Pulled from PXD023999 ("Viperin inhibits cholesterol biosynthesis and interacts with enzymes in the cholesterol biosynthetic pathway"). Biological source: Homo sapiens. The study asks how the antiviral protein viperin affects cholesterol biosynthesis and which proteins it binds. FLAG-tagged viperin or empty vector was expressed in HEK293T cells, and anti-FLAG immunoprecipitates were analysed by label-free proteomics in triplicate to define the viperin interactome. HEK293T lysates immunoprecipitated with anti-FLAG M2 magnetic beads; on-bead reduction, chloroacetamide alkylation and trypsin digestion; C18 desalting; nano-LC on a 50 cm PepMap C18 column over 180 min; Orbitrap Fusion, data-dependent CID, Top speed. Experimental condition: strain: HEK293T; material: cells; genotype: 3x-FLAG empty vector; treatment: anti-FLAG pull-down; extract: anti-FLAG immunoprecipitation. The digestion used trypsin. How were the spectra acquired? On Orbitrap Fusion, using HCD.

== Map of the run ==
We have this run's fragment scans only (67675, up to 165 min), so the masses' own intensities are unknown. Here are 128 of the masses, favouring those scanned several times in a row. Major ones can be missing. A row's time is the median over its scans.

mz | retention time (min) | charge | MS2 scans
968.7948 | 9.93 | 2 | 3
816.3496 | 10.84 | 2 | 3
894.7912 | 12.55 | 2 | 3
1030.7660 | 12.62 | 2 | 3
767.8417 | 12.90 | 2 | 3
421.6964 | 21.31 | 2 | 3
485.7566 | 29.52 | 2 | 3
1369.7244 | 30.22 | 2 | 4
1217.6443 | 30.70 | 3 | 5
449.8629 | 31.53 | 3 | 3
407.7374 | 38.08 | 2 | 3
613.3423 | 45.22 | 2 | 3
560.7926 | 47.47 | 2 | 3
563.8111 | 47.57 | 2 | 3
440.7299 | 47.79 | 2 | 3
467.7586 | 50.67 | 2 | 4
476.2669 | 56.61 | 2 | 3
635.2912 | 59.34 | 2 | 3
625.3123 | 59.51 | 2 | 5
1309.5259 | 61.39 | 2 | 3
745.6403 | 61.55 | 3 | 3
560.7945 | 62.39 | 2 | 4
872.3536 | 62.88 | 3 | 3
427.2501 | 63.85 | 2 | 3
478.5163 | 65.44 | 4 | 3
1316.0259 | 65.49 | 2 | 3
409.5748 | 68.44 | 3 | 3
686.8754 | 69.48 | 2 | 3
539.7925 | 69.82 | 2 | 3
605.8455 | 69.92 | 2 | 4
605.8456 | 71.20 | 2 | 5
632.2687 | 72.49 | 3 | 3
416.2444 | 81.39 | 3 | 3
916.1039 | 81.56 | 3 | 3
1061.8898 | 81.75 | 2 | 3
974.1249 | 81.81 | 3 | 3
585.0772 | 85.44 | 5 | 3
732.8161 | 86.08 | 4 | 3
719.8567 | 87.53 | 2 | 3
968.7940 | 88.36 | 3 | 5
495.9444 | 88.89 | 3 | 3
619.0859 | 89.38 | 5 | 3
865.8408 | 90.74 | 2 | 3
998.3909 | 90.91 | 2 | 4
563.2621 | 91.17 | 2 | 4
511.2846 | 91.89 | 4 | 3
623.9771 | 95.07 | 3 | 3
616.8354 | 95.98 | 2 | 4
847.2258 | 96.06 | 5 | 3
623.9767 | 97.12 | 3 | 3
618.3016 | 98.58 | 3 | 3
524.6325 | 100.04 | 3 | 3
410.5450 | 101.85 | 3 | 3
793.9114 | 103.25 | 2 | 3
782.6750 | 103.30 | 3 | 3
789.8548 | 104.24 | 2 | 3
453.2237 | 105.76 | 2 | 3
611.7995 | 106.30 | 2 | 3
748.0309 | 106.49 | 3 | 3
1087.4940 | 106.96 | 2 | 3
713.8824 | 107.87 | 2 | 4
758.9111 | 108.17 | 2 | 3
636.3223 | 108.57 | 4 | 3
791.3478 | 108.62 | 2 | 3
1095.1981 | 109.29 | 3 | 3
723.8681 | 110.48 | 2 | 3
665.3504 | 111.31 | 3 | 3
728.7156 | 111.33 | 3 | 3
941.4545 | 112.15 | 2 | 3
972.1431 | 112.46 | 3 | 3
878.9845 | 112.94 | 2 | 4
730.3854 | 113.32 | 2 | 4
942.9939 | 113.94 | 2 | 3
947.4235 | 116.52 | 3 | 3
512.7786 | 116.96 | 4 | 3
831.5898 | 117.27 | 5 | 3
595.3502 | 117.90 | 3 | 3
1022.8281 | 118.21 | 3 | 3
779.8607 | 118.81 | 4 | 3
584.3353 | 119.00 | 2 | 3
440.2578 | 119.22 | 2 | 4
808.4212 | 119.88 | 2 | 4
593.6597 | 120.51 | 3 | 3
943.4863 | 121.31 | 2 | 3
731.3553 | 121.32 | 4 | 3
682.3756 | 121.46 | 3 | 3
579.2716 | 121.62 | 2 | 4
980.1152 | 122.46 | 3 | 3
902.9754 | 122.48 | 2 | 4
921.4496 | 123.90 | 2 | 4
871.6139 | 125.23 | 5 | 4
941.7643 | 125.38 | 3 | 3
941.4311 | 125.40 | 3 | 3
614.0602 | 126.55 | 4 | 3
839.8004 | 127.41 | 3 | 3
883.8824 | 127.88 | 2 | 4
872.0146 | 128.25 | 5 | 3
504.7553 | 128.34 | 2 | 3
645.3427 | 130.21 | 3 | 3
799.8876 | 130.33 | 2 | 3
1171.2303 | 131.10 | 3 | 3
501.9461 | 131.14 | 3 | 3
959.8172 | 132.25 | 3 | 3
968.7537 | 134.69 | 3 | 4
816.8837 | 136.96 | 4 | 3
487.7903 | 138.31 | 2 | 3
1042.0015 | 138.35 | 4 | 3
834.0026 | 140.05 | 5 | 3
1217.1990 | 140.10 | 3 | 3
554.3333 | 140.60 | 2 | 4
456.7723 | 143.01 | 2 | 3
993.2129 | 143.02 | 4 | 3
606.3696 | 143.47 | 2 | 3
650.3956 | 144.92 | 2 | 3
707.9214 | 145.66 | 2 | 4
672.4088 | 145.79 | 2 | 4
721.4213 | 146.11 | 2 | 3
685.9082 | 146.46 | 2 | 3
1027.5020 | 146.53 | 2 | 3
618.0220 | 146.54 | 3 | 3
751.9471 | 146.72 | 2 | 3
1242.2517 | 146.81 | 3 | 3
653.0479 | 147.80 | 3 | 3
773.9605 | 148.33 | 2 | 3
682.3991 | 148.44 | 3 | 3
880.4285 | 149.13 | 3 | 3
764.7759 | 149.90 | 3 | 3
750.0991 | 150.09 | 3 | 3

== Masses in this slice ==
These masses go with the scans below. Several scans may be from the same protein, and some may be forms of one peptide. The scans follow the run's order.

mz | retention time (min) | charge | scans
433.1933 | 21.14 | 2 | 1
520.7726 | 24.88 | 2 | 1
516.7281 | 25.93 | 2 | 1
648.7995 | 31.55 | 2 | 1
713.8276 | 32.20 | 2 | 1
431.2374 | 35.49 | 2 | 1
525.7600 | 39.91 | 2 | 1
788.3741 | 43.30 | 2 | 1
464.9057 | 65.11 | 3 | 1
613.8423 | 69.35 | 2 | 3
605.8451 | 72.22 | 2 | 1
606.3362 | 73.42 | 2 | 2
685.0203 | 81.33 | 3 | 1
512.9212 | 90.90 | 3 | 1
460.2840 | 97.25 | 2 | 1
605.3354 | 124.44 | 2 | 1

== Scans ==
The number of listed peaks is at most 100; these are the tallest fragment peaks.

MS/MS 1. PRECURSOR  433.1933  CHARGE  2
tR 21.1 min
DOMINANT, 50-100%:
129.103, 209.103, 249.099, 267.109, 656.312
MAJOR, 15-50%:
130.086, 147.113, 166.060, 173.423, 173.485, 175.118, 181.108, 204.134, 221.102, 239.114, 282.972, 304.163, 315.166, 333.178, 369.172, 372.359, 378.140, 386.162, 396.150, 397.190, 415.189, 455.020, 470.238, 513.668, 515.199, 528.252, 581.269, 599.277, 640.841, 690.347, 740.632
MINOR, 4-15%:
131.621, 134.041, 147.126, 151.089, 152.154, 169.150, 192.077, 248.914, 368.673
Proposed peptide: EHEHEGK, 99%
From: SNW domain-containing protein 1 (SNW1, Q13573)
Ion assignments: 147.113 (y(1)), 204.134 (y(2)), 333.178 (y(3)), 470.238 (y(4)), 599.277 (y(5)), 368.673 (y(6)(2+)), 267.109 (b(2)), 396.150 (b(3)), 129.103 (y(1)-H2O), 130.086 (y(1)-NH3), 315.166 (y(3)-H2O), 581.269 (y(5)-H2O), 249.099 (b(2)-H2O), 378.140 (b(3)-H2O), 515.199 (b(4)-H2O), 239.114 (a(2))

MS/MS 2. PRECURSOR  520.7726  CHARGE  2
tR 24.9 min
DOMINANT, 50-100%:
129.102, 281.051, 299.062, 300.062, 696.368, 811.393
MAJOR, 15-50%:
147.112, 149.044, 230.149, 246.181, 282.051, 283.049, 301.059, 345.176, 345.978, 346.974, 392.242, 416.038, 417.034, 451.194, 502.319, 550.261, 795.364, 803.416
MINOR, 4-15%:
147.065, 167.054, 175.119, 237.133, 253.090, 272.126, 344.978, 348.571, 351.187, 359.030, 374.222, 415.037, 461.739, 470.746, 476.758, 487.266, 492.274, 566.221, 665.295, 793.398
Proposed peptide: TKDPTHDVK, 98%
From: Cytoskeleton-associated protein 2 (CKAP2, Q8WWK9)
Ion assignments: 147.112 (y(1)), 246.181 (y(2)), 696.368 (y(6)), 811.393 (y(7)), 230.149 (b(2)), 345.176 (b(3)), 795.364 (b(7)), 129.102 (y(1)-H2O), 461.739 (y(8)-NH3(2+)), 451.194 (internal-DPTH), 550.261 (internal-PTHDV)

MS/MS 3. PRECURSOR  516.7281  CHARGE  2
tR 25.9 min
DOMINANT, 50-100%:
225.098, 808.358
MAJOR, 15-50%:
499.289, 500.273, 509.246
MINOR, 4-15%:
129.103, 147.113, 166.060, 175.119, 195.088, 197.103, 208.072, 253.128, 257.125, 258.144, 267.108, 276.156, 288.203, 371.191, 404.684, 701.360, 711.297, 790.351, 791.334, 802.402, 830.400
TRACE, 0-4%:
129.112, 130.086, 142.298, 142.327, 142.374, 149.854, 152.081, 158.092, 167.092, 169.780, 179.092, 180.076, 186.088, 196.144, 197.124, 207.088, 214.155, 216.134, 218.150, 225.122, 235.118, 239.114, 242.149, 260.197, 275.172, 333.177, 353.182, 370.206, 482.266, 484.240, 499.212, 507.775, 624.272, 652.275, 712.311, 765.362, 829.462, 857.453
Proposed peptide: SHPSDGYNR, 99%
From: Periphilin-1 (PPHLN1, Q8NEY8)
Ion assignments: 175.119 (y(1)), 509.246 (y(4)), 624.272 (y(5)), 808.358 (y(7)), 404.684 (y(7)(2+)), 225.098 (b(2)), 158.092 (y(1)-NH3), 790.351 (y(7)-H2O), 791.334 (y(7)-NH3), 207.088 (b(2)-H2O), 197.103 (a(2)), 235.118 (internal-HP), 129.112 (imm R)

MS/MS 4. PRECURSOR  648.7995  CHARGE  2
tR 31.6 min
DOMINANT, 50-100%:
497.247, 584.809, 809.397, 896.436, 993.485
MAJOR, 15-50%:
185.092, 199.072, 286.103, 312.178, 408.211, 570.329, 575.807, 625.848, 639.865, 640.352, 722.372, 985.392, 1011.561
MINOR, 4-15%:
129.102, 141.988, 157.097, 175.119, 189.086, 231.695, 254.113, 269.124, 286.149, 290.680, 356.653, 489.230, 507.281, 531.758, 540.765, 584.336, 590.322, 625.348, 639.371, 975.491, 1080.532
Proposed peptide: DTSPSSGSAVSSSK, 99%
From: Periphilin-1 (PPHLN1, Q8NEY8)
Ion assignments: 408.211 (y(4)), 507.281 (y(5)), 722.372 (y(8)), 809.397 (y(9)), 896.436 (y(10)), 993.485 (y(11)), 497.247 (y(11)(2+)), 1080.532 (y(12)), 540.765 (y(12)(2+)), 129.102 (y(1)-H2O), 975.491 (y(11)-H2O), 531.758 (y(12)-H2O(2+)), 199.072 (b(2)-H2O), 286.103 (b(3)-H2O), 189.086 (a(2)), 157.097 (internal-SP-CO), 185.092 (internal-SP)

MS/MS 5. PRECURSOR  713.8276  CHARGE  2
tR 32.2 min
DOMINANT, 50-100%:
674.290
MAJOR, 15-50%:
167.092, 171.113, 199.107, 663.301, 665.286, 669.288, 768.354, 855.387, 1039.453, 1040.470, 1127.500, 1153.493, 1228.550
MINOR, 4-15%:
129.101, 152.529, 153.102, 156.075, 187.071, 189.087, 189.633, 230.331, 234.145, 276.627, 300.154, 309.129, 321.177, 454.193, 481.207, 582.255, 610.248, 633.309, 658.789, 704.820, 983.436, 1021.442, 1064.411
Proposed peptide: TPTSGQSVSTC[Carbamidomethyl]SSK, 99%
From: UPF0711 protein C18orf21 (C18orf21, Q32NC0)
Ion assignments: 234.145 (y(2)), 321.177 (y(3)), 481.207 (y(4)), 582.255 (y(5)), 669.288 (y(6)), 768.354 (y(7)), 855.387 (y(8)), 983.436 (y(9)), 1040.470 (y(10)), 1127.500 (y(11)), 1228.550 (y(12)), 663.301 (y(13)(2+)), 199.107 (b(2)), 300.154 (b(3)), 129.101 (y(1)-H2O), 171.113 (a(2)), 704.820 (parent-H2O(2+)), 189.087 (internal-TS)

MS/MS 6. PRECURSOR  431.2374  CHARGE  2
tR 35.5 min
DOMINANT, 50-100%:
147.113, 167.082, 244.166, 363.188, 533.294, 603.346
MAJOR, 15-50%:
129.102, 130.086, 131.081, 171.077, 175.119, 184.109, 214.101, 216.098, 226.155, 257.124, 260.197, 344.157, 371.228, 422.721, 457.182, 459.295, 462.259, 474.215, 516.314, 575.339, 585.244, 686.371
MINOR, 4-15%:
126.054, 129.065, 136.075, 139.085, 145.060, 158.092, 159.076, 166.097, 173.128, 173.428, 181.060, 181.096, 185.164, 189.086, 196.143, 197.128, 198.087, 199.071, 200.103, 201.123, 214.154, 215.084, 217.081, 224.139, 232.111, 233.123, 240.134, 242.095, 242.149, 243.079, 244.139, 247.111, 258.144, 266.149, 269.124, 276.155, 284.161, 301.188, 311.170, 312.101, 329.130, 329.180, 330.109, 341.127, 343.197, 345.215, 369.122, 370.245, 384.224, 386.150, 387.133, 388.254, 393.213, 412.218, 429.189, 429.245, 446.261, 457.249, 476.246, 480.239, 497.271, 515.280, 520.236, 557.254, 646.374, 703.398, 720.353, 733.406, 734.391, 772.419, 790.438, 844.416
Proposed peptide: ASQLVSEK, 99%
From: Endophilin-A2 (SH3GL1, Q99961)
Ion assignments: 147.113 (y(1)), 276.155 (y(2)), 363.188 (y(3)), 462.259 (y(4)), 575.339 (y(5)), 703.398 (y(6)), 159.076 (b(2)), 129.102 (y(1)-H2O), 130.086 (y(1)-NH3), 258.144 (y(2)-H2O), 686.371 (y(6)-NH3), 343.197 (y(6)-H2O(2+)), 772.419 (y(7)-H2O), 269.124 (b(3)-H2O), 131.081 (a(2)), 422.721 (parent-NH3(2+)), 311.170 (internal-SQL-H2O), 329.180 (internal-SQL)
Probably mixed in: ESISTTPK (2+, m/z 431.73): 217.081 (b(2)), 244.166 (y(2)), 345.215 (y(3)), 446.261 (y(4)), 533.294 (y(5)), 646.374 (y(6)), 733.406 (y(7))

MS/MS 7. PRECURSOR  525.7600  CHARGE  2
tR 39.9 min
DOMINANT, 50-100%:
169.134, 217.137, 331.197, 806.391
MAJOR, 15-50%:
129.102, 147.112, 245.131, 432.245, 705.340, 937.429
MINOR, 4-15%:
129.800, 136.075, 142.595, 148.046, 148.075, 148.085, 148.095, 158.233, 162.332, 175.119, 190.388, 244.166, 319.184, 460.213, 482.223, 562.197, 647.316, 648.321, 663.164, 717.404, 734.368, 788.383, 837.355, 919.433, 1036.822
Proposed peptide: LMTGSETPSK, 99%
From: Zinc finger protein 318 (ZNF318, Q5VUA4)
Ion assignments: 147.112 (y(1)), 331.197 (y(3)), 432.245 (y(4)), 648.321 (y(6)), 705.340 (y(7)), 806.391 (y(8)), 937.429 (y(9)), 245.131 (b(2)), 129.102 (y(1)-H2O), 788.383 (y(8)-H2O), 460.213 (y(9)-H2O(2+)), 217.137 (a(2))

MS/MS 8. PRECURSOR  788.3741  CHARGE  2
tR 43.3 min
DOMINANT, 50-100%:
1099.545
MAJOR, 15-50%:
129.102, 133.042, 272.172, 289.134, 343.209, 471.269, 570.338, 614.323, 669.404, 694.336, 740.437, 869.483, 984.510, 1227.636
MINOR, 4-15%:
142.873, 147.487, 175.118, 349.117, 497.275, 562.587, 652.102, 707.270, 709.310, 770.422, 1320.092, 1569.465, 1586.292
Proposed peptide: TSC[Carbamidomethyl]KDDEAVVQAPR, 99%
From: Nuclear pore complex protein Nup214 (NUP214, P35658)
Ion assignments: 175.118 (y(1)), 272.172 (y(2)), 343.209 (y(3)), 471.269 (y(4)), 570.338 (y(5)), 669.404 (y(6)), 740.437 (y(7)), 869.483 (y(8)), 984.510 (y(9)), 1099.545 (y(10)), 1227.636 (y(11)), 614.323 (y(11)(2+)), 694.336 (y(12)(2+)), 349.117 (b(3)), 707.270 (b(6)), 289.134 (internal-C[Carbamidomethyl]K), 133.042 (imm C(cam))

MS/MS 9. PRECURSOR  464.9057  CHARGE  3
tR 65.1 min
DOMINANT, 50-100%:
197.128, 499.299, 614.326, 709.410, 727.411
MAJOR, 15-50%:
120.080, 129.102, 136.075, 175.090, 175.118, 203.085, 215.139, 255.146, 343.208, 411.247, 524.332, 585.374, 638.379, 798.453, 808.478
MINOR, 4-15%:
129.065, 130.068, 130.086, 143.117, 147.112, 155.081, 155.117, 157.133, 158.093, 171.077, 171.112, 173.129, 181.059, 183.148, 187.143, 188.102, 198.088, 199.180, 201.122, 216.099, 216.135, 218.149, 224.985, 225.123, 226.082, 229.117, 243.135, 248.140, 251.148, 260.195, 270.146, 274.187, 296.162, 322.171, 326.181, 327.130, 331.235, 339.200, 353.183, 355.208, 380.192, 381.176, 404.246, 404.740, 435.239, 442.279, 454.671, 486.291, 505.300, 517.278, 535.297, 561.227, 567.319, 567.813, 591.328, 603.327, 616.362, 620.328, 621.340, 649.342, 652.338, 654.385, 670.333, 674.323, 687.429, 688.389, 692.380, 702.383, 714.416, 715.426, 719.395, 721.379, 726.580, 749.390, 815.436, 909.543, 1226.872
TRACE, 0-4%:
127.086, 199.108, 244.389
Proposed peptide: KDMEGLVDTSVAK, 90%
From: Tuberin (TSC2, P49815)
Ion assignments: 147.112 (y(1)), 218.149 (y(2)), 404.246 (y(4)), 505.300 (y(5)), 620.328 (y(6)), 719.395 (y(7)), 561.227 (b(5)), 674.323 (b(6)), 129.102 (y(1)-H2O), 130.086 (y(1)-NH3), 201.122 (y(2)-NH3), 815.436 (y(8)-NH3), 216.135 (a(2))

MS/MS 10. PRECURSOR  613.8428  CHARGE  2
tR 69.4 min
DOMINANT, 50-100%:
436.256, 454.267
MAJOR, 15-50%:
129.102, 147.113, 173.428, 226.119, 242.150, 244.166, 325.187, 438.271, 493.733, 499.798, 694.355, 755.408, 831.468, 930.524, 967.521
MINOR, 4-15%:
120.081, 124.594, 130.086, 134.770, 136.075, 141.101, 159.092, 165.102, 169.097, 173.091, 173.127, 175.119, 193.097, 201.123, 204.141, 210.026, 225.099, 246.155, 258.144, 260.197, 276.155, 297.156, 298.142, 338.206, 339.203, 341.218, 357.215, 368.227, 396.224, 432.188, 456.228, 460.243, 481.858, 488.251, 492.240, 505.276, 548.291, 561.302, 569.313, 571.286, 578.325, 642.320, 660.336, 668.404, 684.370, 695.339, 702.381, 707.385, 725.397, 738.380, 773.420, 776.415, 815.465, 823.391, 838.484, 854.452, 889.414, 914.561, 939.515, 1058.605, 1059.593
Proposed peptide: APQVYTIPP[Oxidation]PK, 35%; alternatively APQVYTIP[Oxidation]PPK, 30%; alternatively APQVYTIPPP[Oxidation]K, 10%; alternatively something else, 25%
Ion assignments for the leading candidate: 147.113 (y(1)), 244.166 (y(2)), 357.215 (y(3)), 454.267 (y(4)), 668.404 (y(6)), 831.468 (y(7)), 930.524 (y(8)), 578.325 (y(10)(2+)), 169.097 (b(2)), 297.156 (b(3)), 396.224 (b(4)), 660.336 (b(6)), 773.420 (b(7)), 129.102 (y(1)-H2O), 130.086 (y(1)-NH3), 339.203 (y(3)-H2O), 436.256 (y(4)-H2O), 642.320 (b(6)-H2O), 755.408 (b(7)-H2O), 141.101 (a(2)), 368.227 (a(4)), 325.187 (internal-PQV), 488.251 (internal-PQVY), 702.381 (internal-PQVYTI), 136.075 (imm Y)

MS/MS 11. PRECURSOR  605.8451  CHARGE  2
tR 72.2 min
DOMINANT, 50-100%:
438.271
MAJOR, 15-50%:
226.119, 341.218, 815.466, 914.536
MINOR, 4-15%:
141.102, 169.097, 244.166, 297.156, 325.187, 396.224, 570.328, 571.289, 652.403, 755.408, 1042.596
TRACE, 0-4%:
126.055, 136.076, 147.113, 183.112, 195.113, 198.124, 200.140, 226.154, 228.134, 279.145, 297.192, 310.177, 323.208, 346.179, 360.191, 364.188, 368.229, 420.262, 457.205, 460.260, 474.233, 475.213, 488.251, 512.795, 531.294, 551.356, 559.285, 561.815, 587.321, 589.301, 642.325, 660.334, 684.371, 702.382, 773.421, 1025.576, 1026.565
Proposed peptide: APQVYTIPPPK, 99%
Ion assignments: 147.113 (y(1)), 244.166 (y(2)), 341.218 (y(3)), 438.271 (y(4)), 551.356 (y(5)), 652.403 (y(6)), 815.466 (y(7)), 914.536 (y(8)), 1042.596 (y(9)), 570.328 (y(10)(2+)), 169.097 (b(2)), 297.156 (b(3)), 396.224 (b(4)), 559.285 (b(5)), 660.334 (b(6)), 773.421 (b(7)), 226.154 (y(2)-H2O), 323.208 (y(3)-H2O), 420.262 (y(4)-H2O), 1025.576 (y(9)-NH3), 512.795 (y(9)-H2O(2+)), 561.815 (y(10)-NH3(2+)), 279.145 (b(3)-H2O), 642.325 (b(6)-H2O), 755.408 (b(7)-H2O), 141.102 (a(2)), 368.229 (a(4)), 531.294 (a(5)), 195.113 (internal-PP), 198.124 (internal-PQ-CO), 200.140 (internal-QV-CO), 226.119 (internal-PQ), 228.134 (internal-QV), 325.187 (internal-PQV), 346.179 (internal-VYT-H2O), 364.188 (internal-VYT), 488.251 (internal-PQVY), 589.301 (internal-PQVYT), 702.382 (internal-PQVYTI), 136.076 (imm Y)

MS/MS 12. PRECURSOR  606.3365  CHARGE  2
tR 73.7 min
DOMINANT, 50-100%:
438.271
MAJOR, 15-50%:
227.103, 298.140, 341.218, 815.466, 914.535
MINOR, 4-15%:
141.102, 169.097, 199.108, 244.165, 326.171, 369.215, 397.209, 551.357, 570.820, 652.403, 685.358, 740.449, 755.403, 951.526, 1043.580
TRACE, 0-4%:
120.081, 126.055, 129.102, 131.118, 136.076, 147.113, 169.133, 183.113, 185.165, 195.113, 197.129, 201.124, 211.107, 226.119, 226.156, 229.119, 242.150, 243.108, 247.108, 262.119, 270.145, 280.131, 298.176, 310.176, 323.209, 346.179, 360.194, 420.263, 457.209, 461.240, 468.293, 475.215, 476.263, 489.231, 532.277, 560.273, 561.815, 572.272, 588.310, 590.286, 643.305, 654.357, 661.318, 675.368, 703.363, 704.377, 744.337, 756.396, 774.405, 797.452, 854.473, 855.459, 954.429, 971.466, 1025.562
Relative to scan 11, this peptide measures about 0.98 Da heavier. Recurring here: scan 11's y(1), y(2), y(3), y(4), y(5), y(6), y(7) and y(8). Shifted by that mass: that scan's b(3) to 298.140, b(4) to 397.209, b(5) to 560.273, b(6) to 661.318, b(7) to 774.405.
Proposed peptide: APQ[Deamidated]VYTIPPPK, 99%
Ion assignments: 147.113 (y(1)), 244.165 (y(2)), 341.218 (y(3)), 438.271 (y(4)), 551.357 (y(5)), 652.403 (y(6)), 815.466 (y(7)), 914.535 (y(8)), 1043.580 (y(9)), 570.820 (y(10)(2+)), 169.097 (b(2)), 298.140 (b(3)), 397.209 (b(4)), 560.273 (b(5)), 661.318 (b(6)), 774.405 (b(7)), 129.102 (y(1)-H2O), 226.156 (y(2)-H2O), 323.209 (y(3)-H2O), 420.263 (y(4)-H2O), 797.452 (y(7)-H2O), 1025.562 (y(9)-H2O), 561.815 (y(10)-H2O(2+)), 280.131 (b(3)-H2O), 643.305 (b(6)-H2O), 756.396 (b(7)-H2O), 141.102 (a(2)), 270.145 (a(3)), 369.215 (a(4)), 532.277 (a(5)), 195.113 (internal-PP), 199.108 (internal-PQ[Deamidated]-CO), 201.124 (internal-Q[Deamidated]V-CO), 227.103 (internal-PQ[Deamidated]), 229.119 (internal-Q[Deamidated]V), 326.171 (internal-PQ[Deamidated]V), 590.286 (internal-PQ[Deamidated]VYT), 703.363 (internal-PQ[Deamidated]VYTI), 136.076 (imm Y)

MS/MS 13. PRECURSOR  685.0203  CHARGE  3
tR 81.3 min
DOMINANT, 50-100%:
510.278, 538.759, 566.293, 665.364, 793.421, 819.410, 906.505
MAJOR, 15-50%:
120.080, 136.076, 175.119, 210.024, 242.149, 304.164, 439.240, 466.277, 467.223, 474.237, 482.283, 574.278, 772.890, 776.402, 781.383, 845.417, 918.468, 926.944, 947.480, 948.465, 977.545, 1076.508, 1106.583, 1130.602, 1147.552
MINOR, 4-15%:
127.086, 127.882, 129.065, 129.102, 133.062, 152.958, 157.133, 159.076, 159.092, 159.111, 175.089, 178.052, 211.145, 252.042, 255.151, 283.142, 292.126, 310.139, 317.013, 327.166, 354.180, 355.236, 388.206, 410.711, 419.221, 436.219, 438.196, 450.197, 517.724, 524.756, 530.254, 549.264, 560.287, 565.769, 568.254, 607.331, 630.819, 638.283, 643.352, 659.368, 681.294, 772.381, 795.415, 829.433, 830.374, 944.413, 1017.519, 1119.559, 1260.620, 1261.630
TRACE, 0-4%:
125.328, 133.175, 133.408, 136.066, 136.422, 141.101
Proposed peptide: RPGQAPPDQEALQVVYER, 99%
From: ADP-ribosylation factor-binding protein GGA2 (GGA2, Q9UJY4)
Ion assignments: 175.119 (y(1)), 304.164 (y(2)), 467.223 (y(3)), 566.293 (y(4)), 665.364 (y(5)), 793.421 (y(6)), 906.505 (y(7)), 977.545 (y(8)), 1106.583 (y(9)), 439.240 (b(4)), 510.278 (b(5)), 607.331 (b(6)), 819.410 (b(8)), 474.237 (b(9)(2+)), 1076.508 (b(10)), 538.759 (b(10)(2+)), 1147.552 (b(11)), 574.278 (b(11)(2+)), 1260.620 (b(12)), 630.819 (b(12)(2+)), 450.197 (y(3)-NH3), 549.264 (y(4)-NH3), 776.402 (y(6)-NH3), 388.206 (y(6)-H2O(2+)), 565.769 (b(11)-NH3(2+)), 482.283 (a(5)), 1119.559 (a(11)), 242.149 (internal-LQ), 283.142 (internal-PGQ), 310.139 (internal-PPD), 354.180 (internal-PGQA), 438.196 (internal-PPDQ), 136.076 (imm Y), 1261.630 (b(12)+i)

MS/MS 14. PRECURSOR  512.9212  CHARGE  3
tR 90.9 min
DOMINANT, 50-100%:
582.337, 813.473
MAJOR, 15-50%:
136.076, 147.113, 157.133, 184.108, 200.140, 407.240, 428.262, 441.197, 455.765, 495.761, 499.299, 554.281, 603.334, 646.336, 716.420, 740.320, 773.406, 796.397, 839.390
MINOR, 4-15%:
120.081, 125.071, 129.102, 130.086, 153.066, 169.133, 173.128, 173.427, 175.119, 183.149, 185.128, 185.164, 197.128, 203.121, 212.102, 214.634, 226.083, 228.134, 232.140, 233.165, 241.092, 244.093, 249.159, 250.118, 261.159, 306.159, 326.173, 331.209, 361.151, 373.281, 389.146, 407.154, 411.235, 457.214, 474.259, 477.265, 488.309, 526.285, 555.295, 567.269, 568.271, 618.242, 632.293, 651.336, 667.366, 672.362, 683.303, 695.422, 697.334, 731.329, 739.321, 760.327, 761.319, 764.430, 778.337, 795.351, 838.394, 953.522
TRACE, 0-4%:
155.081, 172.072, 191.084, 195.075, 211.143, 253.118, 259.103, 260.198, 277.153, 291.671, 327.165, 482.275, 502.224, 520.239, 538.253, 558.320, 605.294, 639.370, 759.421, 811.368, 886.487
Proposed peptide: ENYLGNSLM[Oxidation]APVGR, 99%
From: Multiple myeloma tumor-associated protein 2 (MMTAG2, Q9BU76)
Ion assignments: 175.119 (y(1)), 232.140 (y(2)), 331.209 (y(3)), 428.262 (y(4)), 214.634 (y(4)(2+)), 499.299 (y(5)), 646.336 (y(6)), 759.421 (y(7)), 244.093 (b(2)), 407.154 (b(3)), 520.239 (b(4)), 778.337 (b(7)), 411.235 (y(4)-NH3), 482.275 (y(5)-NH3), 582.337 (y(6)-CH4SO), 695.422 (y(7)-CH4SO), 953.522 (y(10)-CH4SO), 226.083 (b(2)-H2O), 389.146 (b(3)-H2O), 760.327 (b(7)-H2O), 241.092 (internal-GNS-H2O), 259.103 (internal-GNS), 136.076 (imm Y)
Probably mixed in: NPPIDDLIK (2+, m/z 512.79): 147.113 (y(1)), 212.102 (b(2)), 260.198 (y(2)), 373.281 (y(3)), 488.309 (y(4)), 603.334 (y(5)), 716.420 (y(6)), 813.473 (y(7))

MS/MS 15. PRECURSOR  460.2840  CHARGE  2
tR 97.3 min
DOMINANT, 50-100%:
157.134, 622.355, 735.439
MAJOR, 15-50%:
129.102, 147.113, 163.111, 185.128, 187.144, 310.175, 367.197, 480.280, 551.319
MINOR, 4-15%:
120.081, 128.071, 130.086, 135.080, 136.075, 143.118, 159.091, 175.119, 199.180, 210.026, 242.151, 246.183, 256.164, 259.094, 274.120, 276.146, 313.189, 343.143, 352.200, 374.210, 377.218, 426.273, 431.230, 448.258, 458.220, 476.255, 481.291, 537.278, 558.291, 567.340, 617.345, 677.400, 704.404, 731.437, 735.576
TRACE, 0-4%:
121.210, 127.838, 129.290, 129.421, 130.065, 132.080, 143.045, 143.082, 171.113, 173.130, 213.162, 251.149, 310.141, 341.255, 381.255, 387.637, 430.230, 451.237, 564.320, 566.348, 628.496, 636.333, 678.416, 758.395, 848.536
Proposed peptide: ALLAALGYK, 99%
From: Multiple myeloma tumor-associated protein 2 (MMTAG2, Q9BU76)
Ion assignments: 147.113 (y(1)), 310.175 (y(2)), 367.197 (y(3)), 480.280 (y(4)), 551.319 (y(5)), 622.355 (y(6)), 735.439 (y(7)), 185.128 (b(2)), 129.102 (y(1)-H2O), 130.086 (y(1)-NH3), 157.134 (a(2)), 143.082 (internal-AA), 143.118 (internal-LG-CO), 171.113 (internal-LG), 242.151 (internal-ALG), 256.164 (internal-LAA), 313.189 (internal-AALG), 136.075 (imm Y)

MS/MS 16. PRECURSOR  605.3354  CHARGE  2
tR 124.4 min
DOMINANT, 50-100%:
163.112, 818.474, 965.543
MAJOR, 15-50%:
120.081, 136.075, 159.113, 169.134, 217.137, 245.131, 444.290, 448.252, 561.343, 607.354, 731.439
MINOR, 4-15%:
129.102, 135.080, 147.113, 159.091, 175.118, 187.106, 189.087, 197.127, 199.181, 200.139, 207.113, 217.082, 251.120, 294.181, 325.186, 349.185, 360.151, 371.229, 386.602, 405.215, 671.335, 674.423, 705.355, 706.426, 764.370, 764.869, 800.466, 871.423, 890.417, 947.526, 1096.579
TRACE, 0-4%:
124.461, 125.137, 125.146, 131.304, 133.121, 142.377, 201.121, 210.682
Proposed peptide: LMFSGLLVSSR, 99%
From: Condensin complex subunit 3 (NCAPG, Q9BPX3)
Ion assignments: 175.118 (y(1)), 349.185 (y(3)), 448.252 (y(4)), 561.343 (y(5)), 674.423 (y(6)), 731.439 (y(7)), 818.474 (y(8)), 965.543 (y(9)), 1096.579 (y(10)), 245.131 (b(2)), 800.466 (y(8)-H2O), 947.526 (y(9)-H2O), 217.137 (a(2)), 159.113 (internal-VS-CO), 187.106 (internal-VS), 371.229 (internal-SGLL), 405.215 (internal-FSGL), 120.081 (imm F)

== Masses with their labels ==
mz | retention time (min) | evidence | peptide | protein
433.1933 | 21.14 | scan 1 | EHEHEGK | SNW1
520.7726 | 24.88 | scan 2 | TKDPTHDVK | CKAP2
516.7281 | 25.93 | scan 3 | SHPSDGYNR | PPHLN1
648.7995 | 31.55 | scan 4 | DTSPSSGSAVSSSK | PPHLN1
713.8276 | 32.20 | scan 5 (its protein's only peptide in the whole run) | TPTSGQSVSTC[Carbamidomethyl]SSK | C18orf21 (rests on one peptide)
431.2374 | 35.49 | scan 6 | ASQLVSEK | SH3GL1
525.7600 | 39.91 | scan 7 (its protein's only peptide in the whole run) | LMTGSETPSK | ZNF318 (rests on one peptide)
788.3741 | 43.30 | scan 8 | TSC[Carbamidomethyl]KDDEAVVQAPR | NUP214
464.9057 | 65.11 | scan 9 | KDMEGLVDTSVAK | TSC2
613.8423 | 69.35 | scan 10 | APQVYTIPP[Oxidation]PK (only a guess) | -
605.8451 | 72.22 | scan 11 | APQVYTIPPPK | -
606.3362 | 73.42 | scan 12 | APQ[Deamidated]VYTIPPPK | -
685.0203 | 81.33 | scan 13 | RPGQAPPDQEALQVVYER | GGA2
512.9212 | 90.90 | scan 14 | ENYLGNSLM[Oxidation]APVGR | MMTAG2
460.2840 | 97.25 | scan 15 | ALLAALGYK | MMTAG2
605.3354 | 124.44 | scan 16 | LMFSGLLVSSR | NCAPG

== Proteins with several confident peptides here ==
- Scans 3 and 4: 2 peptides of Periphilin-1 (PPHLN1, Q8NEY8). These scans cover residues 21-29 and 203-216 of its 458 residues.
- Scans 14 and 15: 2 peptides of Multiple myeloma tumor-associated protein 2 (MMTAG2, Q9BU76). These scans cover residues 28-41 and 77-85 of its 263 residues.